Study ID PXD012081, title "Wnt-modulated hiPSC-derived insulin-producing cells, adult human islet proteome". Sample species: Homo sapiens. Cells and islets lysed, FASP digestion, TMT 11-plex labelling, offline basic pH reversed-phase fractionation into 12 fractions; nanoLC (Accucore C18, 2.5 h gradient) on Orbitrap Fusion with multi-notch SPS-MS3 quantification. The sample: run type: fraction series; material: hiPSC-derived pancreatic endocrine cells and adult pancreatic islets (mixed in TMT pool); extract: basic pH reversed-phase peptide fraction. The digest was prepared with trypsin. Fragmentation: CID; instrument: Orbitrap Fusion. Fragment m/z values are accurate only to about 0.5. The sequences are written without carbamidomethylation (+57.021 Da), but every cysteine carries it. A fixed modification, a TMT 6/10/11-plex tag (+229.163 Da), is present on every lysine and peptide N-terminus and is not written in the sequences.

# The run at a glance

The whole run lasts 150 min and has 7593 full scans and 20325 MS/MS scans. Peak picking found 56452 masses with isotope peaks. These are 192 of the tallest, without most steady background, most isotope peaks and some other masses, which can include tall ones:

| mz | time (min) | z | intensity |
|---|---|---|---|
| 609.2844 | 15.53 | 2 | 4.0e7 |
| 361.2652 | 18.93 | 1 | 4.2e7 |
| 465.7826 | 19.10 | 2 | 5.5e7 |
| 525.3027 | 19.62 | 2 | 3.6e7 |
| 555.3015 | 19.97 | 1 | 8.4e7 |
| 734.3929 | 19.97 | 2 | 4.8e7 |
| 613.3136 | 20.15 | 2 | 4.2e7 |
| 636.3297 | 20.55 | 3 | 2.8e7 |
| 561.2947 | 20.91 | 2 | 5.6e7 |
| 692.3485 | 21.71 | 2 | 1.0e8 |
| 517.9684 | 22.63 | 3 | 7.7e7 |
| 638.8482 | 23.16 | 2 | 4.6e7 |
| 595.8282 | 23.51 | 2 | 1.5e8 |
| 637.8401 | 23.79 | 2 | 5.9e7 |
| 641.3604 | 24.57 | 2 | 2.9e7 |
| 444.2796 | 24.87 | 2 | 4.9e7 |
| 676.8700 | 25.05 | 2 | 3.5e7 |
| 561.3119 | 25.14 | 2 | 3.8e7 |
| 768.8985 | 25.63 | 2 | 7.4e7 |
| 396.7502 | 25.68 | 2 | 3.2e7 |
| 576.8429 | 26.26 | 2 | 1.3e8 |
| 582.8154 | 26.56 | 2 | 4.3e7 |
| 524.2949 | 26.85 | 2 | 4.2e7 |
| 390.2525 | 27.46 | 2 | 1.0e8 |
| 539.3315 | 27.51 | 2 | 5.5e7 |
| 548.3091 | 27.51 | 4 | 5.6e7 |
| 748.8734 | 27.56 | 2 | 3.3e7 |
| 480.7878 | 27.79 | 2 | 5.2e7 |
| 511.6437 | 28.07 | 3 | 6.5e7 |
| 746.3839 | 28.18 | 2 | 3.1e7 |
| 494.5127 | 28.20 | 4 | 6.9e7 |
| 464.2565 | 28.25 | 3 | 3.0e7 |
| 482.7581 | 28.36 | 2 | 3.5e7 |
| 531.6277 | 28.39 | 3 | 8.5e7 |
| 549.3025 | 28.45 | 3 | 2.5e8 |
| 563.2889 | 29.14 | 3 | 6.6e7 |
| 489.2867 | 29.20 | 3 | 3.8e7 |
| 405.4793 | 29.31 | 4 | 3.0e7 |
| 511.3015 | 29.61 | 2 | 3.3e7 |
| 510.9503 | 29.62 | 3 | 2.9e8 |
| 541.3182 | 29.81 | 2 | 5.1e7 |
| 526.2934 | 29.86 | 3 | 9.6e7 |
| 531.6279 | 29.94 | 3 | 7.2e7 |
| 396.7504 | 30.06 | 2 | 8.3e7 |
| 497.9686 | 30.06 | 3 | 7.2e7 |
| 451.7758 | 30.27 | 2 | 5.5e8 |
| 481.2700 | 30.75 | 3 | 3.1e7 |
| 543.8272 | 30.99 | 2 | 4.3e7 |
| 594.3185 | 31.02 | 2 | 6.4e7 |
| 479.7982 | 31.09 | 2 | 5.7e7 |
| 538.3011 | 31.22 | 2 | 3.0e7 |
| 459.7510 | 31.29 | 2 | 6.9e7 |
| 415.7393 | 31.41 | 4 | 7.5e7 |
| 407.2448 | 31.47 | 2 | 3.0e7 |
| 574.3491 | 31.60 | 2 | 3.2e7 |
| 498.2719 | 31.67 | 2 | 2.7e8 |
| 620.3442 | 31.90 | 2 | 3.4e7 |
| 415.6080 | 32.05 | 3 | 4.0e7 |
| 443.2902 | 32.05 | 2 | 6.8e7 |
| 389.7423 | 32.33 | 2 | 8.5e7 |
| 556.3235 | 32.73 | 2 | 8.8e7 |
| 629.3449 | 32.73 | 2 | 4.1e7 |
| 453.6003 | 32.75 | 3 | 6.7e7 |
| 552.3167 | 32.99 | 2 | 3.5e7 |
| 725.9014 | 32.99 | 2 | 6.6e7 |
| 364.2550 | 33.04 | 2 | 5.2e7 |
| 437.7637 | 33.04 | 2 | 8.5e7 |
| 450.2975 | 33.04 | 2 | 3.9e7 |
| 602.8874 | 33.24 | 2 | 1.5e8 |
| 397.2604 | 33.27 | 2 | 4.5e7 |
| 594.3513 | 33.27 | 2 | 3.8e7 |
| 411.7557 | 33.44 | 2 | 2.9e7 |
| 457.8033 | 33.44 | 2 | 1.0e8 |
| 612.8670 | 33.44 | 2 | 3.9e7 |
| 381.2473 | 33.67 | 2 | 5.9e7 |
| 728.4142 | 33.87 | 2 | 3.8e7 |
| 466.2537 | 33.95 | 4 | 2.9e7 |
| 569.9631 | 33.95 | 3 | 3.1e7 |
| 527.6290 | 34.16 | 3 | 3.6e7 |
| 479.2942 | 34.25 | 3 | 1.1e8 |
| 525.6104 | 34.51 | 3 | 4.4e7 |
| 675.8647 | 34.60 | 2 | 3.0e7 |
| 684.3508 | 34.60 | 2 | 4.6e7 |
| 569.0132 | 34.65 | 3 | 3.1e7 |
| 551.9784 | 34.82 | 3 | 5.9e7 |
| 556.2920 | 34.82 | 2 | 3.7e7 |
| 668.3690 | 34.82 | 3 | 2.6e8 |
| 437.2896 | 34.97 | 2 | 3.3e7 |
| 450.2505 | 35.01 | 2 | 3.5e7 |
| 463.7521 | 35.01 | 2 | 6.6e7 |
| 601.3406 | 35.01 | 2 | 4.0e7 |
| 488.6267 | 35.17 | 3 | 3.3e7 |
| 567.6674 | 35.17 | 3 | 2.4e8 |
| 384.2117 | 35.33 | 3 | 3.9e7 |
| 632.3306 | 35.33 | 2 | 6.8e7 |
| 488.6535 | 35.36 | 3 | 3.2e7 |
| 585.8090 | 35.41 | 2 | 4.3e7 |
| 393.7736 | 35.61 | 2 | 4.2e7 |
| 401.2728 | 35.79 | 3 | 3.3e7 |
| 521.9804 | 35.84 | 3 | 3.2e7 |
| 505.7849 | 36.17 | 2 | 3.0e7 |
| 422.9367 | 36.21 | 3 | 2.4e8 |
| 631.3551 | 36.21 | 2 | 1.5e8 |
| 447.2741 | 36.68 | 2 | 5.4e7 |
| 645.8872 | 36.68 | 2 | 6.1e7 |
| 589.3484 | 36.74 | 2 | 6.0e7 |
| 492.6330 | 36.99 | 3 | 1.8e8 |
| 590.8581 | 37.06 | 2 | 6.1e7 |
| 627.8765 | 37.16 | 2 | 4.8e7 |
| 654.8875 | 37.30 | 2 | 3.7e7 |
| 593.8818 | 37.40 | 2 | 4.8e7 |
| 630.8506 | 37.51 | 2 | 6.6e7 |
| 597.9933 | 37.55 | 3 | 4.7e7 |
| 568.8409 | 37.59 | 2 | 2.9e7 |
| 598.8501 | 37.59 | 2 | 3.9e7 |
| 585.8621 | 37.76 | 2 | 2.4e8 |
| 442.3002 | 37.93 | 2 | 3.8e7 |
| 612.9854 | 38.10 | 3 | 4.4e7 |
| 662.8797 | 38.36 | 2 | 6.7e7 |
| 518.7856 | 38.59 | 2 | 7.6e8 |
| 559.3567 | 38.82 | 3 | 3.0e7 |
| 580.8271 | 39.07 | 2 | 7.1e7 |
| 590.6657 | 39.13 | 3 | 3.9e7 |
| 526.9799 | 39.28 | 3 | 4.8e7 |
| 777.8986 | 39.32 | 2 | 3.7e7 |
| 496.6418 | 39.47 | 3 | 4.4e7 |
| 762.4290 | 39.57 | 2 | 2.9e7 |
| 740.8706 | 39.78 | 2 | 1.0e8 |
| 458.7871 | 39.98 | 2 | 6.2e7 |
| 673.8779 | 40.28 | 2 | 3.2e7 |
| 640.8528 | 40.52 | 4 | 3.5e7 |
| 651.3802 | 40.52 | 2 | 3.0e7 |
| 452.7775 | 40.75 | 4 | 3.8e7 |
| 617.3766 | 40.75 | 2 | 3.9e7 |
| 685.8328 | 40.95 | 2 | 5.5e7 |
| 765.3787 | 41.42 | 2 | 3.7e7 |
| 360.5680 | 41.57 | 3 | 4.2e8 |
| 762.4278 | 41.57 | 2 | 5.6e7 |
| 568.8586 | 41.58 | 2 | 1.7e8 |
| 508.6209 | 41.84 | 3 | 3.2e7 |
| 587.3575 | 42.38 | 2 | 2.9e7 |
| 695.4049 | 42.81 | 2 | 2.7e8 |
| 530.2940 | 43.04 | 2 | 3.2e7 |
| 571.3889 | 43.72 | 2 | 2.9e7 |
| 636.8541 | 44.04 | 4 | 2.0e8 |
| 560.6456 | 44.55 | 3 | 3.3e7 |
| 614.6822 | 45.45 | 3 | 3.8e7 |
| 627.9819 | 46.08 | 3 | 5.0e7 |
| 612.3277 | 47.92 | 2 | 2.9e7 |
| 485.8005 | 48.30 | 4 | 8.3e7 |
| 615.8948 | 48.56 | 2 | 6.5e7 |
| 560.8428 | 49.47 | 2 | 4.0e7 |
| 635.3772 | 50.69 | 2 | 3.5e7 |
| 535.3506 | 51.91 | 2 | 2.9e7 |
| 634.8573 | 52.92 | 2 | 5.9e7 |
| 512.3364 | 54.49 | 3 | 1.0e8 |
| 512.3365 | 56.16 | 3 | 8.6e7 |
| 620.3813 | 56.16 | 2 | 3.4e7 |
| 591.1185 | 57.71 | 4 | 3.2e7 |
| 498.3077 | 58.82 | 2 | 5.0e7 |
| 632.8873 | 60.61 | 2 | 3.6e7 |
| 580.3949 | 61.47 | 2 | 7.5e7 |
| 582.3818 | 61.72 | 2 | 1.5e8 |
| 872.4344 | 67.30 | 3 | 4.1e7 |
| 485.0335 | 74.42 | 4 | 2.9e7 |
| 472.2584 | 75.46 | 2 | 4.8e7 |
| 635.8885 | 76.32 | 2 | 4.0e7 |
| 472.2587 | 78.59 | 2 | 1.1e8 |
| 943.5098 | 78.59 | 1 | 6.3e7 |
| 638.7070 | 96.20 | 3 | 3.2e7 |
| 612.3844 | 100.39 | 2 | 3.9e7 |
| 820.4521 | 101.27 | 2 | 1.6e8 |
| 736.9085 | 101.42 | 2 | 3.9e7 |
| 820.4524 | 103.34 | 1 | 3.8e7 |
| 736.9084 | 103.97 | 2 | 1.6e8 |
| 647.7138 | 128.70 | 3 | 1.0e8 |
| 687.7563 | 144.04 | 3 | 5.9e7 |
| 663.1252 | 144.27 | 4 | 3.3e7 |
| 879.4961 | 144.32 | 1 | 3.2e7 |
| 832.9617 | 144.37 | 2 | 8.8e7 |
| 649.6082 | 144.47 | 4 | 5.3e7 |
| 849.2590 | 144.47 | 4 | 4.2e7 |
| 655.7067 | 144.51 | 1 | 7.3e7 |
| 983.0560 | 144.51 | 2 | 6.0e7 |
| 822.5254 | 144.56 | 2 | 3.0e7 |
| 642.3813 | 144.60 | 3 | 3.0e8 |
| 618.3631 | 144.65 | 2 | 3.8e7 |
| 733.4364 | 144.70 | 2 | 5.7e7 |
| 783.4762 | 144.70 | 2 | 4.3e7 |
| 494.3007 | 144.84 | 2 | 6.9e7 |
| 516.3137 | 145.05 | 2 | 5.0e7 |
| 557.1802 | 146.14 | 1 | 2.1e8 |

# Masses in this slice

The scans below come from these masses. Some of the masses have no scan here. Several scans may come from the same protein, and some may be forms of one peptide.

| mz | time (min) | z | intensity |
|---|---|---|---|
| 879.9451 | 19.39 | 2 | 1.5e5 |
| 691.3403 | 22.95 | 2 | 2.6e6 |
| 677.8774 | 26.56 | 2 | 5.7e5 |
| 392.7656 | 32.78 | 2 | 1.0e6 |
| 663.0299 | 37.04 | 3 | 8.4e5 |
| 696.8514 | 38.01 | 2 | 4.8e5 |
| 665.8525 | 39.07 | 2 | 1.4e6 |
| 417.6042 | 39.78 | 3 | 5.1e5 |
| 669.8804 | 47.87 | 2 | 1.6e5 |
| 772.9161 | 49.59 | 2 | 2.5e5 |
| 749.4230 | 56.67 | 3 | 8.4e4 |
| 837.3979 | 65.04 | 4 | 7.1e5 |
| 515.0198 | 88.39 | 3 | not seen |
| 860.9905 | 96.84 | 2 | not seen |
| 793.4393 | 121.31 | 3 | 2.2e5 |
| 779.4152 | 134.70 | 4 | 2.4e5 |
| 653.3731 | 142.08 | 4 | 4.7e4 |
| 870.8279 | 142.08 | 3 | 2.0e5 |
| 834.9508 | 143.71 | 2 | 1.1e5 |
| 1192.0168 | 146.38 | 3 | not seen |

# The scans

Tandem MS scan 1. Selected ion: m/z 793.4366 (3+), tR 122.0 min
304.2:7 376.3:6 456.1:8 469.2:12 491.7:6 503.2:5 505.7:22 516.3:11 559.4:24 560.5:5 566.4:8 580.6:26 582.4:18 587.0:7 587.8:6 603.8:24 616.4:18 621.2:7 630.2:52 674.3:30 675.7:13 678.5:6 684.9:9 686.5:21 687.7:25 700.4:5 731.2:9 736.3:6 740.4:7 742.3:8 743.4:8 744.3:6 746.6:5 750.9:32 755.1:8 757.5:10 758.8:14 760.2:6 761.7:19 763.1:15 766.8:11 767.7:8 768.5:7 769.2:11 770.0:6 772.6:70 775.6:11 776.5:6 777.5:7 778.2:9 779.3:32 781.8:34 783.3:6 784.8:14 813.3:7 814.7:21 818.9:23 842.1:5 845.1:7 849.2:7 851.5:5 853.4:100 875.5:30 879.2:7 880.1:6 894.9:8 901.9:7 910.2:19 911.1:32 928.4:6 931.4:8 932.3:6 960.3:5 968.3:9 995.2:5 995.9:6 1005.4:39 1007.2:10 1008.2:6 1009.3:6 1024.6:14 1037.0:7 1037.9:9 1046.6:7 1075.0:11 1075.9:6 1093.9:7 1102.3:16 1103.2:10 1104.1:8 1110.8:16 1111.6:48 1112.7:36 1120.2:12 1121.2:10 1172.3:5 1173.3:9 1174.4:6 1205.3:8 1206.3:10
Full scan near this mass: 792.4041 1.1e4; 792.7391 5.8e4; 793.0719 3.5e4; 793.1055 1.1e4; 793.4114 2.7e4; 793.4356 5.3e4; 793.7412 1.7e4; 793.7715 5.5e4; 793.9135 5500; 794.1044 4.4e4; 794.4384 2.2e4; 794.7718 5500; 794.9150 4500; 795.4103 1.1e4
Putative peptide: TLDDKQVLQQCMATLR (confidence 0.99)
Interpreted peaks: y12++ = 853.4; b7++ = 630.2; b9++ = 750.9; b4 or y11++ = 674.3; b6++ = 580.6; b3 = 559.4; b8++ = 686.5; b10++ = 814.7; y15++ = 1024.6; b5++ = 516.3; y14++ = 968.3; b11++ = 894.9; b3 M+1 = 560.5

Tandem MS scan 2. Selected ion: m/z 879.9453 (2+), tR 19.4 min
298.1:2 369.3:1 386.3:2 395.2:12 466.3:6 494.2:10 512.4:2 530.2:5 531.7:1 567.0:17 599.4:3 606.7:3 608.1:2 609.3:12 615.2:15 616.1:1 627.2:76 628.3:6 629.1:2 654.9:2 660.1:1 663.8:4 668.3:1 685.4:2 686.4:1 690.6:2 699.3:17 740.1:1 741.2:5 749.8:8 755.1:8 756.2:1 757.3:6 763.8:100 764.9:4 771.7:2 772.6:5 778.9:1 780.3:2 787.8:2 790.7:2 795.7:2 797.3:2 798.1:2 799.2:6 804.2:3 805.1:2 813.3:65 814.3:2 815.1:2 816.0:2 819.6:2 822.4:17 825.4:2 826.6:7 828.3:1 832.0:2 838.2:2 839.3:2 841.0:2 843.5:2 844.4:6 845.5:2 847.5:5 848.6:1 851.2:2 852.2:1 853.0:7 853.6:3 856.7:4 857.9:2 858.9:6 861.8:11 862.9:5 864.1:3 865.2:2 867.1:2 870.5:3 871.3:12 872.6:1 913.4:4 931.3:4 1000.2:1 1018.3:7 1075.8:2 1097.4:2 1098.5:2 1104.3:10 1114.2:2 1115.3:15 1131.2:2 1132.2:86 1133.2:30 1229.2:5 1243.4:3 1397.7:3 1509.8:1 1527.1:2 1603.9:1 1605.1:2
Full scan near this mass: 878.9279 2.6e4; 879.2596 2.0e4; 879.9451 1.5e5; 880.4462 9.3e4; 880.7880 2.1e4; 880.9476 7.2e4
Putative peptide: RVNSASSSNPPAEVD (confidence 0.99)
Interpreted peaks: b13++ = 763.8; y6 = 627.2; b14++ = 813.3; b9++ = 567.0; b12++ = 699.3; b10++ = 615.2; y6-H2O = 609.3; b8 = 1018.3; b6 = 844.4; b5 = 757.3; y6 M+1 = 628.3; y5 = 530.2; y7 = 741.2; b7 = 931.3; b7-H2O = 913.4; b12 = 1397.7; b3 = 599.4; b6 M+1 = 845.5

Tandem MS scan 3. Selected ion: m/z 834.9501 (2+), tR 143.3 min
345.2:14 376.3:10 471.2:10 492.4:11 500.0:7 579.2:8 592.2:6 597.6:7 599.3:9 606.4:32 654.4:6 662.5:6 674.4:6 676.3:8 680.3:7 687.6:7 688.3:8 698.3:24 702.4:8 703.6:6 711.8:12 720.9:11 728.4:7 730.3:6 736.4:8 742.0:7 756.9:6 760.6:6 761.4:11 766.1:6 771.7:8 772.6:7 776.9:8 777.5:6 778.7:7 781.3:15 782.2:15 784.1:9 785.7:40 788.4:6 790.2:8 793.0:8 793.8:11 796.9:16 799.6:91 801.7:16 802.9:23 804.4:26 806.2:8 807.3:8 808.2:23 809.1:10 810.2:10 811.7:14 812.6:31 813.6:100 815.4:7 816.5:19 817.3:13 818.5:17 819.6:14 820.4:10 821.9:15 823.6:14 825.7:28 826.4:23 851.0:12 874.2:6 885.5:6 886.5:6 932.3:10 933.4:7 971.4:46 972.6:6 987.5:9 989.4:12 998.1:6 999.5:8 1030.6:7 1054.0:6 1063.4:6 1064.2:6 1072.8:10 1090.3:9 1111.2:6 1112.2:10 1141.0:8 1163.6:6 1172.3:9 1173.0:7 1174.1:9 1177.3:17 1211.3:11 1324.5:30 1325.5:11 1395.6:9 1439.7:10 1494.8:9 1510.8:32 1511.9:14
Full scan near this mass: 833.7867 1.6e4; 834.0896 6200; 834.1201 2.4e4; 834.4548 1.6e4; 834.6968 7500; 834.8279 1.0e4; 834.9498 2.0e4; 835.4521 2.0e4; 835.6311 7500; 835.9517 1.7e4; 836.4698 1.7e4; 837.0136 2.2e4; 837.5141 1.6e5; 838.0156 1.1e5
Putative peptide: DFSTGNFNVLAVR (confidence 0.99)
Interpreted peaks: y12 or b10 = 1324.5; y7 = 818.5; y11 = 1177.3; y3 or b1 = 345.2; y9 = 989.4; b2 = 492.4; y8 = 932.3; y10 = 1090.3; b11 = 1395.6; b12 = 1494.8; b3 = 579.2; y8 M+1 = 933.4; b4 = 680.3

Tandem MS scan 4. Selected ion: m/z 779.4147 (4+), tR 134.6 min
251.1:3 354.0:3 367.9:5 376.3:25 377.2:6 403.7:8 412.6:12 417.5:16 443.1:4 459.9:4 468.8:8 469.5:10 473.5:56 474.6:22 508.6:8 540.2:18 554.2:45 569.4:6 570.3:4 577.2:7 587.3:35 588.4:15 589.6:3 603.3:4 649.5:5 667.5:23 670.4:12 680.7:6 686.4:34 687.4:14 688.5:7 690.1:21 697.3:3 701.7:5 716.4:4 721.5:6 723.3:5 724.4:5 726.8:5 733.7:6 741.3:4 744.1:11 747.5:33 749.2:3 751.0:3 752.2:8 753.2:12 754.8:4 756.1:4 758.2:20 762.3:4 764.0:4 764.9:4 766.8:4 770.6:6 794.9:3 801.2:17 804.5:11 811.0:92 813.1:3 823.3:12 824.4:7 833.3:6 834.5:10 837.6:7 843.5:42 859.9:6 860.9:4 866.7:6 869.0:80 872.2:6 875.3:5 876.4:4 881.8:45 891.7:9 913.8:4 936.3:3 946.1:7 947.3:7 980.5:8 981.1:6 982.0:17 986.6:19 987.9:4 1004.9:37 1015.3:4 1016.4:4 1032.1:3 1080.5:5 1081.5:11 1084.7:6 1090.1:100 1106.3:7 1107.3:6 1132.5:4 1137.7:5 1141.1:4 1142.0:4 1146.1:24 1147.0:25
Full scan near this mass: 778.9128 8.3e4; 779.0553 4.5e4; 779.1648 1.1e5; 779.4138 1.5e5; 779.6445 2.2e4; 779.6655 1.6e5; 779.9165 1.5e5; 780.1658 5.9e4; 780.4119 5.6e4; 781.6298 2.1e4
Putative peptide: no reliable match

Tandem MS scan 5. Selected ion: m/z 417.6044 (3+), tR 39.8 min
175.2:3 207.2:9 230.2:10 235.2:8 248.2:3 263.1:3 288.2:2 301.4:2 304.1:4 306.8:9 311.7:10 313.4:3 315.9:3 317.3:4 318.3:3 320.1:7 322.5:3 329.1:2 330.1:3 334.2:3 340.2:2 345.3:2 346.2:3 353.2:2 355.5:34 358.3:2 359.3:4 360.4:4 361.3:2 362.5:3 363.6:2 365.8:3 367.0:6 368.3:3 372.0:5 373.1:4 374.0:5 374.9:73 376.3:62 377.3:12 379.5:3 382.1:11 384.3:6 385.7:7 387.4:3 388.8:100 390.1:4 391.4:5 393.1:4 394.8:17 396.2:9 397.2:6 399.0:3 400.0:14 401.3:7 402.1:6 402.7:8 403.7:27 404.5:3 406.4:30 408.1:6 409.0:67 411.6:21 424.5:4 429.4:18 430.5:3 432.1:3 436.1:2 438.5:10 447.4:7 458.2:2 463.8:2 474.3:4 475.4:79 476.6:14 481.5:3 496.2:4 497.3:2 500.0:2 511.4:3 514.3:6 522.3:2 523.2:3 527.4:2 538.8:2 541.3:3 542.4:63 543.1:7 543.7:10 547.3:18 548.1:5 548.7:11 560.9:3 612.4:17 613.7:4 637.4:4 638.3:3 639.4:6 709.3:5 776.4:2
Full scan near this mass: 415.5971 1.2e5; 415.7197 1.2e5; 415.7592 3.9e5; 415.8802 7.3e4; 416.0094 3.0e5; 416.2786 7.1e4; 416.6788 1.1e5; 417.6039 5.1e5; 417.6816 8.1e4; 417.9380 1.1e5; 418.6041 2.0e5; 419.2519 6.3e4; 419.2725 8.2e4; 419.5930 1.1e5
Putative peptide: AQLPHVK (confidence 0.99)
Interpreted peaks: b5++ = 388.8; y2 = 475.4; b3 = 542.4; y1 = 376.3; y4++ = 355.5; b2 or b6-H2O++ = 429.4; y3 = 612.4; y1 M+1 = 377.3; b6++ = 438.5; y3++ = 306.8; a2 = 401.3; b4 = 639.4; b5 = 776.4

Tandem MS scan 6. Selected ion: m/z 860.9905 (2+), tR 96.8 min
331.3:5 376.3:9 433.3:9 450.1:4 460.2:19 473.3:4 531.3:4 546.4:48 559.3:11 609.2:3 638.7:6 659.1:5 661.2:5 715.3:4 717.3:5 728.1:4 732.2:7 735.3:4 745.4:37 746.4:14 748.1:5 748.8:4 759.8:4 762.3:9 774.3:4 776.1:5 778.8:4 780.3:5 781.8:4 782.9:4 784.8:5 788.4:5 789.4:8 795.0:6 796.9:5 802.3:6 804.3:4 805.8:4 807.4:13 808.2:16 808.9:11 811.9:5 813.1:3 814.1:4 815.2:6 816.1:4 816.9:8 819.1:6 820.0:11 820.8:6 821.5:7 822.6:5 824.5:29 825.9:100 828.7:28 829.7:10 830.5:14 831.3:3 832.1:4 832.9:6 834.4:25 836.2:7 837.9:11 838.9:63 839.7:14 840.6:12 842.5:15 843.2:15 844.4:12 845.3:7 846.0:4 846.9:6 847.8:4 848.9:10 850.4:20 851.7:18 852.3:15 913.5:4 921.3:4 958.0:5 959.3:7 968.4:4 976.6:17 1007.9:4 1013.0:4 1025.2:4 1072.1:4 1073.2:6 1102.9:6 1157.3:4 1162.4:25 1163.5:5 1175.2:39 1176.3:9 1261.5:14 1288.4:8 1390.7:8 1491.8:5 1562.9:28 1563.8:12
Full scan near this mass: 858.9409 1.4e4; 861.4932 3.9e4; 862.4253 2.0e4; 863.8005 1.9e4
Putative peptide: TEVGEITTDLGK (confidence 0.99)
Interpreted peaks: y3 = 546.4; b9 = 1175.2; b5 = 745.4; y9 = 1162.4; b2 = 460.2; y7 = 976.6; parent-H2O++ = 852.3; b5 M+1 = 746.4; a6 = 830.5; y10 = 1261.5; b3 = 559.3; b9 M+1 = 1176.3; y2 = 433.3; y1 = 376.3; y5 = 762.3; y11 = 1390.7; y9 M+1 = 1163.5; a5 = 717.3; b1 = 331.3; a3 = 531.3

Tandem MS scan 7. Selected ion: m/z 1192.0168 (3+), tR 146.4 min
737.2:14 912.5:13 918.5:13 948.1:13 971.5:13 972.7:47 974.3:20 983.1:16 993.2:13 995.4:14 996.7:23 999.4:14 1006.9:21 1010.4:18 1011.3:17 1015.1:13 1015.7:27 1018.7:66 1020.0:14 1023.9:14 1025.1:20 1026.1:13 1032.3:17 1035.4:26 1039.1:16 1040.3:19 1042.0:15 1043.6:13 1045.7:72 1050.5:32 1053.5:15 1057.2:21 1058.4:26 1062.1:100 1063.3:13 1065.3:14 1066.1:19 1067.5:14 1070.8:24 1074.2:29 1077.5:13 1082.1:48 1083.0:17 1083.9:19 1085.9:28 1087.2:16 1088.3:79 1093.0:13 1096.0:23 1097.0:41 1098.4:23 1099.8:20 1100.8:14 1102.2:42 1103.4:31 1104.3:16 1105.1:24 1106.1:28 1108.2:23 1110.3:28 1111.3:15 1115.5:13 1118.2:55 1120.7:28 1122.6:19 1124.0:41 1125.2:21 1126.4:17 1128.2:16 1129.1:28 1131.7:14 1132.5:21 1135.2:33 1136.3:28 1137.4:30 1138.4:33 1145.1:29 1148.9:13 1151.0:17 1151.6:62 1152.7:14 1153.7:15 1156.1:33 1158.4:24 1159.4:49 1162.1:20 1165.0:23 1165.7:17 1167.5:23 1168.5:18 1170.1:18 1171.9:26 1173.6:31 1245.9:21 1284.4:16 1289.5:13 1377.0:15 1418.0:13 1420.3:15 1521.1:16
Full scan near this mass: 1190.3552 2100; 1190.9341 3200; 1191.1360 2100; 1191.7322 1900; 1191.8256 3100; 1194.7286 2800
Putative peptide: no reliable match

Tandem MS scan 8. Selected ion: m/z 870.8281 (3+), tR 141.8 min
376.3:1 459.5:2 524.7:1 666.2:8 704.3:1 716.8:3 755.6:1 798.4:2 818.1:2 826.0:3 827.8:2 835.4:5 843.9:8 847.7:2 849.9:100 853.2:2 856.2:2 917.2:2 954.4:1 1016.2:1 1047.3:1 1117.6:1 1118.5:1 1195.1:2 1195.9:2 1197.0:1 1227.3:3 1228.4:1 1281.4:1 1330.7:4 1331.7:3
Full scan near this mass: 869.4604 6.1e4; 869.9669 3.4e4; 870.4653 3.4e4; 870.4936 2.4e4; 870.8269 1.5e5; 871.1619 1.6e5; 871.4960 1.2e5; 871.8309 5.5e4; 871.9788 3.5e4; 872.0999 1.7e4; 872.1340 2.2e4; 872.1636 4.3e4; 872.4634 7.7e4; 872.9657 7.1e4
Putative peptide: M[Oxidation]NNVNVVYTPWSNLKK (confidence 0.90)
Interpreted peaks: y7 = 1330.7; b12++ = 826.0; y8++ = 716.8; y7 M+1 = 1331.7; y9++ = 798.4; b5 = 818.1; y10++ = 847.7

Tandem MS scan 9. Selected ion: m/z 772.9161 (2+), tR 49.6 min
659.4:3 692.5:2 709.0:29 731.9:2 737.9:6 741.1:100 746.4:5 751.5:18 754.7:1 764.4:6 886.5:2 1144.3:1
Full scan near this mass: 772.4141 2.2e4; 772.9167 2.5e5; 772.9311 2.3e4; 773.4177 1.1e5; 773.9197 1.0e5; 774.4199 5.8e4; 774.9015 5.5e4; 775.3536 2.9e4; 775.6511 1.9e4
Putative peptide: M[Oxidation]MVM[Oxidation]VTASGK (confidence 0.25); alternatively M[Oxidation]M[Oxidation]VMVTASGK (confidence 0.20); alternatively MM[Oxidation]VM[Oxidation]VTASGK (confidence 0.15)
Too few site-determining ions to place the modification firmly.
Interpreted peaks, assuming the first: nothing assigned

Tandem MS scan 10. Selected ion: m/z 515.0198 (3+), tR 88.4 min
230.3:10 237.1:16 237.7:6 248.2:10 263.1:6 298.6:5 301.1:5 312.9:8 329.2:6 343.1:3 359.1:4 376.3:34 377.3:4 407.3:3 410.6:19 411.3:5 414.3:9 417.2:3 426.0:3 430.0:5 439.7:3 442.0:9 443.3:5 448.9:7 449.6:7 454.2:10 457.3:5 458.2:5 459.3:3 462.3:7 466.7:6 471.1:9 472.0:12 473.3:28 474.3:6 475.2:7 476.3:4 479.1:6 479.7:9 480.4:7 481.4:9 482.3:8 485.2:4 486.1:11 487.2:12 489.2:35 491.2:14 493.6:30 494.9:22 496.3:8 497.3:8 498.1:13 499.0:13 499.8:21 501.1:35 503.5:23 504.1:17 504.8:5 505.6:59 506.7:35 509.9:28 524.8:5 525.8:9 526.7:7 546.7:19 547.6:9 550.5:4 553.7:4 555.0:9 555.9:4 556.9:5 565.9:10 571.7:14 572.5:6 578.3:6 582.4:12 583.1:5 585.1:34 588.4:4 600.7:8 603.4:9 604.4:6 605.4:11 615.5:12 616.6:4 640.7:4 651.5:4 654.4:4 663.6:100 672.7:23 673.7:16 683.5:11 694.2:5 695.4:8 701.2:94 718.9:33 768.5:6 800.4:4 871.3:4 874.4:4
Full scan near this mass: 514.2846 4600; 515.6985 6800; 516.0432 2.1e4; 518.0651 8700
Putative peptide: no peptide assigned

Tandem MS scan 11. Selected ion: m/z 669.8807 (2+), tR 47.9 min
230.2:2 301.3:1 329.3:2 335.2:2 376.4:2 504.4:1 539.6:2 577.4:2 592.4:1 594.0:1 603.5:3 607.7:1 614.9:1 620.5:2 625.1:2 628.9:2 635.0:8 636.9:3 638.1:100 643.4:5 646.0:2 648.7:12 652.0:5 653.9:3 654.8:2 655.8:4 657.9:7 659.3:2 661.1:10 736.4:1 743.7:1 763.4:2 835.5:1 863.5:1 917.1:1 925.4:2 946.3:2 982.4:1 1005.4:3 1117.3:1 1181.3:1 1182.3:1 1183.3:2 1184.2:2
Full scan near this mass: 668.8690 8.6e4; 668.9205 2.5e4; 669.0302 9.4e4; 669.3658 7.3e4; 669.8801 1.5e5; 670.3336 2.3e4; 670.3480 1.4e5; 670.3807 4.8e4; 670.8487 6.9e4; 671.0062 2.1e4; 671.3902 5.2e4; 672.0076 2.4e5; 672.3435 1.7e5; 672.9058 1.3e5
Putative peptide: VM[Oxidation]MEVQK (confidence 0.80); alternatively VMM[Oxidation]EVQK (confidence 0.10)
Too few site-determining ions to place the modification firmly.
Interpreted peaks, assuming the first: parent-H2O++ = 661.1; y3 = 603.5; y1 = 376.4

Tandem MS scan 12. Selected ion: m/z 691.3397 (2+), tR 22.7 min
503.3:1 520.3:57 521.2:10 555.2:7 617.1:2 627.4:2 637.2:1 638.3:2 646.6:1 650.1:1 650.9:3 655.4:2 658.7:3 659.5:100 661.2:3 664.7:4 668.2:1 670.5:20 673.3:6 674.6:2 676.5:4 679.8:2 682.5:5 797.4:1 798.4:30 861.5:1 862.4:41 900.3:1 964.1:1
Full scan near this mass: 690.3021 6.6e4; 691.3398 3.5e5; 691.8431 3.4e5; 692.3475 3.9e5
Putative peptide: NQQM[Oxidation]DPFTR (confidence 0.60)
Interpreted peaks: y4 = 520.3; b5 = 862.4; y4 M+1 = 521.2; parent-H2O++ = 682.5

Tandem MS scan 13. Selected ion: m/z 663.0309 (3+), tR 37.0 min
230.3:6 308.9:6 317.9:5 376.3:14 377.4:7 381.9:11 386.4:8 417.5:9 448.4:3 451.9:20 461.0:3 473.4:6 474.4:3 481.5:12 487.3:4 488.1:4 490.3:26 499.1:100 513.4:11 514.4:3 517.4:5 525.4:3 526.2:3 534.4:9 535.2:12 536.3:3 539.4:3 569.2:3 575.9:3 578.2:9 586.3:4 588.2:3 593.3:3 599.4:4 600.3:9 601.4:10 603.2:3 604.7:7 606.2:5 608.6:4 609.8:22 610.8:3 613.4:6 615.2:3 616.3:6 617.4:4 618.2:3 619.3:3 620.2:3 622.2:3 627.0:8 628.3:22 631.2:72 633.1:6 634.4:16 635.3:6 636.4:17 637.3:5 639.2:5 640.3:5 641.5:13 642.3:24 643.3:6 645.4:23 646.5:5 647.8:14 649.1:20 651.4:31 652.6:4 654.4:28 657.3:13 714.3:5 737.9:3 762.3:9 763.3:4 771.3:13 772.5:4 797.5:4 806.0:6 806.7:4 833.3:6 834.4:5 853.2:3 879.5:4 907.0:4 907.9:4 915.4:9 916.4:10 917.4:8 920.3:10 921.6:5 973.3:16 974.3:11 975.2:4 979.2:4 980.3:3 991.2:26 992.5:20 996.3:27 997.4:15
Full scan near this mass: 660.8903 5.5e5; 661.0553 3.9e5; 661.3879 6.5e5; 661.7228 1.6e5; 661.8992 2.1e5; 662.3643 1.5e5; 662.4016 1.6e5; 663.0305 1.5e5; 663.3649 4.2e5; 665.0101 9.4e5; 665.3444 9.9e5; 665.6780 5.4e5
Putative peptide: FASVQASAPQGNSHK (confidence 0.99)
Interpreted peaks: y7++ = 499.1; y7 = 996.3; b11-H2O++ = 628.3; y11+++ or b7-H2O++ = 451.9; b4 = 634.4; y7 M+1 = 997.4; y1 = 376.3; parent-H2O+++ = 657.3; y5 = 771.3; b3 = 535.2; y2 = 513.4; b7 = 920.3; y8++ = 534.4; y3 = 600.3; b5 = 762.3; y9++ = 578.2; y5++ = 386.4; b6 = 833.3; b4 M+1 = 635.3; y4 = 714.3; b5 M+1 = 763.3; y5 M+1 = 772.5; b3 M+1 = 536.3; y2 M+1 = 514.4

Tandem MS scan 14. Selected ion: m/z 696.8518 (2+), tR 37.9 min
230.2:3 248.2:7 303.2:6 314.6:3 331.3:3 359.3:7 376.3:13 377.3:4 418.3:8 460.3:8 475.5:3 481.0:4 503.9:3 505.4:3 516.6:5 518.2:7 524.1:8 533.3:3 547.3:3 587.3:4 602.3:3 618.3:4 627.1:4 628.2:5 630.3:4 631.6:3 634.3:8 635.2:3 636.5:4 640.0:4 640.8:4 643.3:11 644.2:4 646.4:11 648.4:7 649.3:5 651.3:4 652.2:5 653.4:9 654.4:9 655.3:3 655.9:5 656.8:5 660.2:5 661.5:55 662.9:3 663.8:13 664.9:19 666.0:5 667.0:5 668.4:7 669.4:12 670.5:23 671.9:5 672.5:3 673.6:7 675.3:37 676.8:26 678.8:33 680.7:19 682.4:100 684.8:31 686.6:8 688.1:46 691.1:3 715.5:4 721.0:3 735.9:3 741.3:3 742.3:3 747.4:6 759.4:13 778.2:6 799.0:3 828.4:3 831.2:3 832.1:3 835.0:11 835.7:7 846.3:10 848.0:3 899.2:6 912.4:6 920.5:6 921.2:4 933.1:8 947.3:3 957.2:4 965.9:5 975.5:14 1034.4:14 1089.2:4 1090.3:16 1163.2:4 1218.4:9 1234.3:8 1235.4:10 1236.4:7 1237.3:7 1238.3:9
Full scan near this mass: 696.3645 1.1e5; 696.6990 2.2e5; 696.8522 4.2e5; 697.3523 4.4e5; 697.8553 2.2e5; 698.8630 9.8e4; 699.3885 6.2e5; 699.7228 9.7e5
Putative peptide: unassigned

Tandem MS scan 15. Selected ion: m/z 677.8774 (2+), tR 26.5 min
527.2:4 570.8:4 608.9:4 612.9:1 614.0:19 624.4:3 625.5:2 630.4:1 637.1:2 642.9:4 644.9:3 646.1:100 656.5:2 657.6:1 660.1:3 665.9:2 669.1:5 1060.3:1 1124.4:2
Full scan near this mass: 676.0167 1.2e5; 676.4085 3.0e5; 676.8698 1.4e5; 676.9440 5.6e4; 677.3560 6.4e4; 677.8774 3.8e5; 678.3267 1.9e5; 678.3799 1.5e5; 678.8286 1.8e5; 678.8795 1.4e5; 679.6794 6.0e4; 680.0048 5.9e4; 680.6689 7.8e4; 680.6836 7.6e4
Putative peptide: VM[Oxidation]M[Oxidation]EVQK (confidence 0.60)
Interpreted peaks: parent-H2O++ = 669.1

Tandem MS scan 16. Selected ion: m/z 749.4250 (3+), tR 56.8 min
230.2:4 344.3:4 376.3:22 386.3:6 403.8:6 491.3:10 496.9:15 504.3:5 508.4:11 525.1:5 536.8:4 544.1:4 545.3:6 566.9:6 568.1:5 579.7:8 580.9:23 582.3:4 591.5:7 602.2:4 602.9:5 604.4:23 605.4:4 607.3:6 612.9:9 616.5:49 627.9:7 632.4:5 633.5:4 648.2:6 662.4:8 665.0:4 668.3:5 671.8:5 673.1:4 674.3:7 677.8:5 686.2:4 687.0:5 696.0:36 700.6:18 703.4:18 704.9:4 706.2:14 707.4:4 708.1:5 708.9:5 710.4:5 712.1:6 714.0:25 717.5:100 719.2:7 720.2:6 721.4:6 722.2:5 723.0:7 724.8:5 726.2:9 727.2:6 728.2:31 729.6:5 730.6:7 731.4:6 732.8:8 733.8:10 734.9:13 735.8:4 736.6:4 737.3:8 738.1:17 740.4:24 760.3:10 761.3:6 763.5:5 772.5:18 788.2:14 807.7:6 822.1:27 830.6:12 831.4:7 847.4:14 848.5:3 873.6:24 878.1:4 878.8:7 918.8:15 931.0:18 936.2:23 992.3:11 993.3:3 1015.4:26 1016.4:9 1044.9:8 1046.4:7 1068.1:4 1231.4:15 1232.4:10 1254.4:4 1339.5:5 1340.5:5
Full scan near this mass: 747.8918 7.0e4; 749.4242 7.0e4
Putative peptide: RPPPEGEPAAPASGVLDK (confidence 0.99)
Interpreted peaks: b10++ = 616.5; b15++ = 822.1; y8 = 1015.4; y16-H2O++ = 873.6; y3 = 604.4; b9++ = 580.9; b17++ = 936.2; y1 = 376.3; b12++ = 700.6; y17++ = 931.0; y4 = 703.4; b14++ = 772.5; b7++ = 496.9; y6 = 847.4; b13-H2O++ = 734.9; y8++ = 508.4; b7 = 992.3; y2 = 491.3; y5 = 760.3; y8 M+1 = 1016.4; y11++ = 627.9; b1 = 386.3; y5 M+1 = 761.3; b11++ = 665.0; y3 M+1 = 605.4; b7 M+1 = 993.3; y6 M+1 = 848.5

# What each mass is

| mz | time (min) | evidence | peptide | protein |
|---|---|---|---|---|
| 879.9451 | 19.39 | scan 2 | RVNSASSSNPPAEVD | POLDIP3 |
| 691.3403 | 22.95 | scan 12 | NQQM[Oxidation]DPFTR (uncertain) | RTF1, if the peptide is right |
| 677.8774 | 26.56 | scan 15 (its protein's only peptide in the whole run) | VM[Oxidation]M[Oxidation]EVQK (uncertain) | MED7, if the peptide is right (rests on one peptide) |
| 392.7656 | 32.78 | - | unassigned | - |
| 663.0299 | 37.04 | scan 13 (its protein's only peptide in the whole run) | FASVQASAPQGNSHK | ZNF608 (rests on one peptide) |
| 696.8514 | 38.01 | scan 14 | unassigned | - |
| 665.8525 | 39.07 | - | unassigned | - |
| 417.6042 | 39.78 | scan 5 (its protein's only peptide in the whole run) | AQLPHVK | FBXL2 (rests on one peptide) |
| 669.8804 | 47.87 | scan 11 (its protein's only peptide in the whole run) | VM[Oxidation]MEVQK (site uncertain) | MED7 (rests on one peptide) |
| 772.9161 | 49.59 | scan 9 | M[Oxidation]MVM[Oxidation]VTASGK (only a guess) | EMC1, if the peptide is right |
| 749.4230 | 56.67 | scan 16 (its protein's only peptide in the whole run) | RPPPEGEPAAPASGVLDK | ANO8 (rests on one peptide) |
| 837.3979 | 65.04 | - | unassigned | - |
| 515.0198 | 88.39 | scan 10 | unassigned | - |
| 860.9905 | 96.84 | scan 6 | TEVGEITTDLGK | SUPT16H |
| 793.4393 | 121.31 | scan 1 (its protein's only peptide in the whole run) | TLDDKQVLQQCMATLR | KDM1B (rests on one peptide) |
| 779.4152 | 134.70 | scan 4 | unassigned | - |
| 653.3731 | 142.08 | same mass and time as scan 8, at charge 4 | M[Oxidation]NNVNVVYTPWSNLKK | CCDC25 |
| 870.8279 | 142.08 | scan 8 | M[Oxidation]NNVNVVYTPWSNLKK | CCDC25 |
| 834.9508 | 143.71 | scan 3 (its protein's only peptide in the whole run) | DFSTGNFNVLAVR | TRAM1 (rests on one peptide) |
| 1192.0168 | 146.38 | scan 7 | unassigned | - |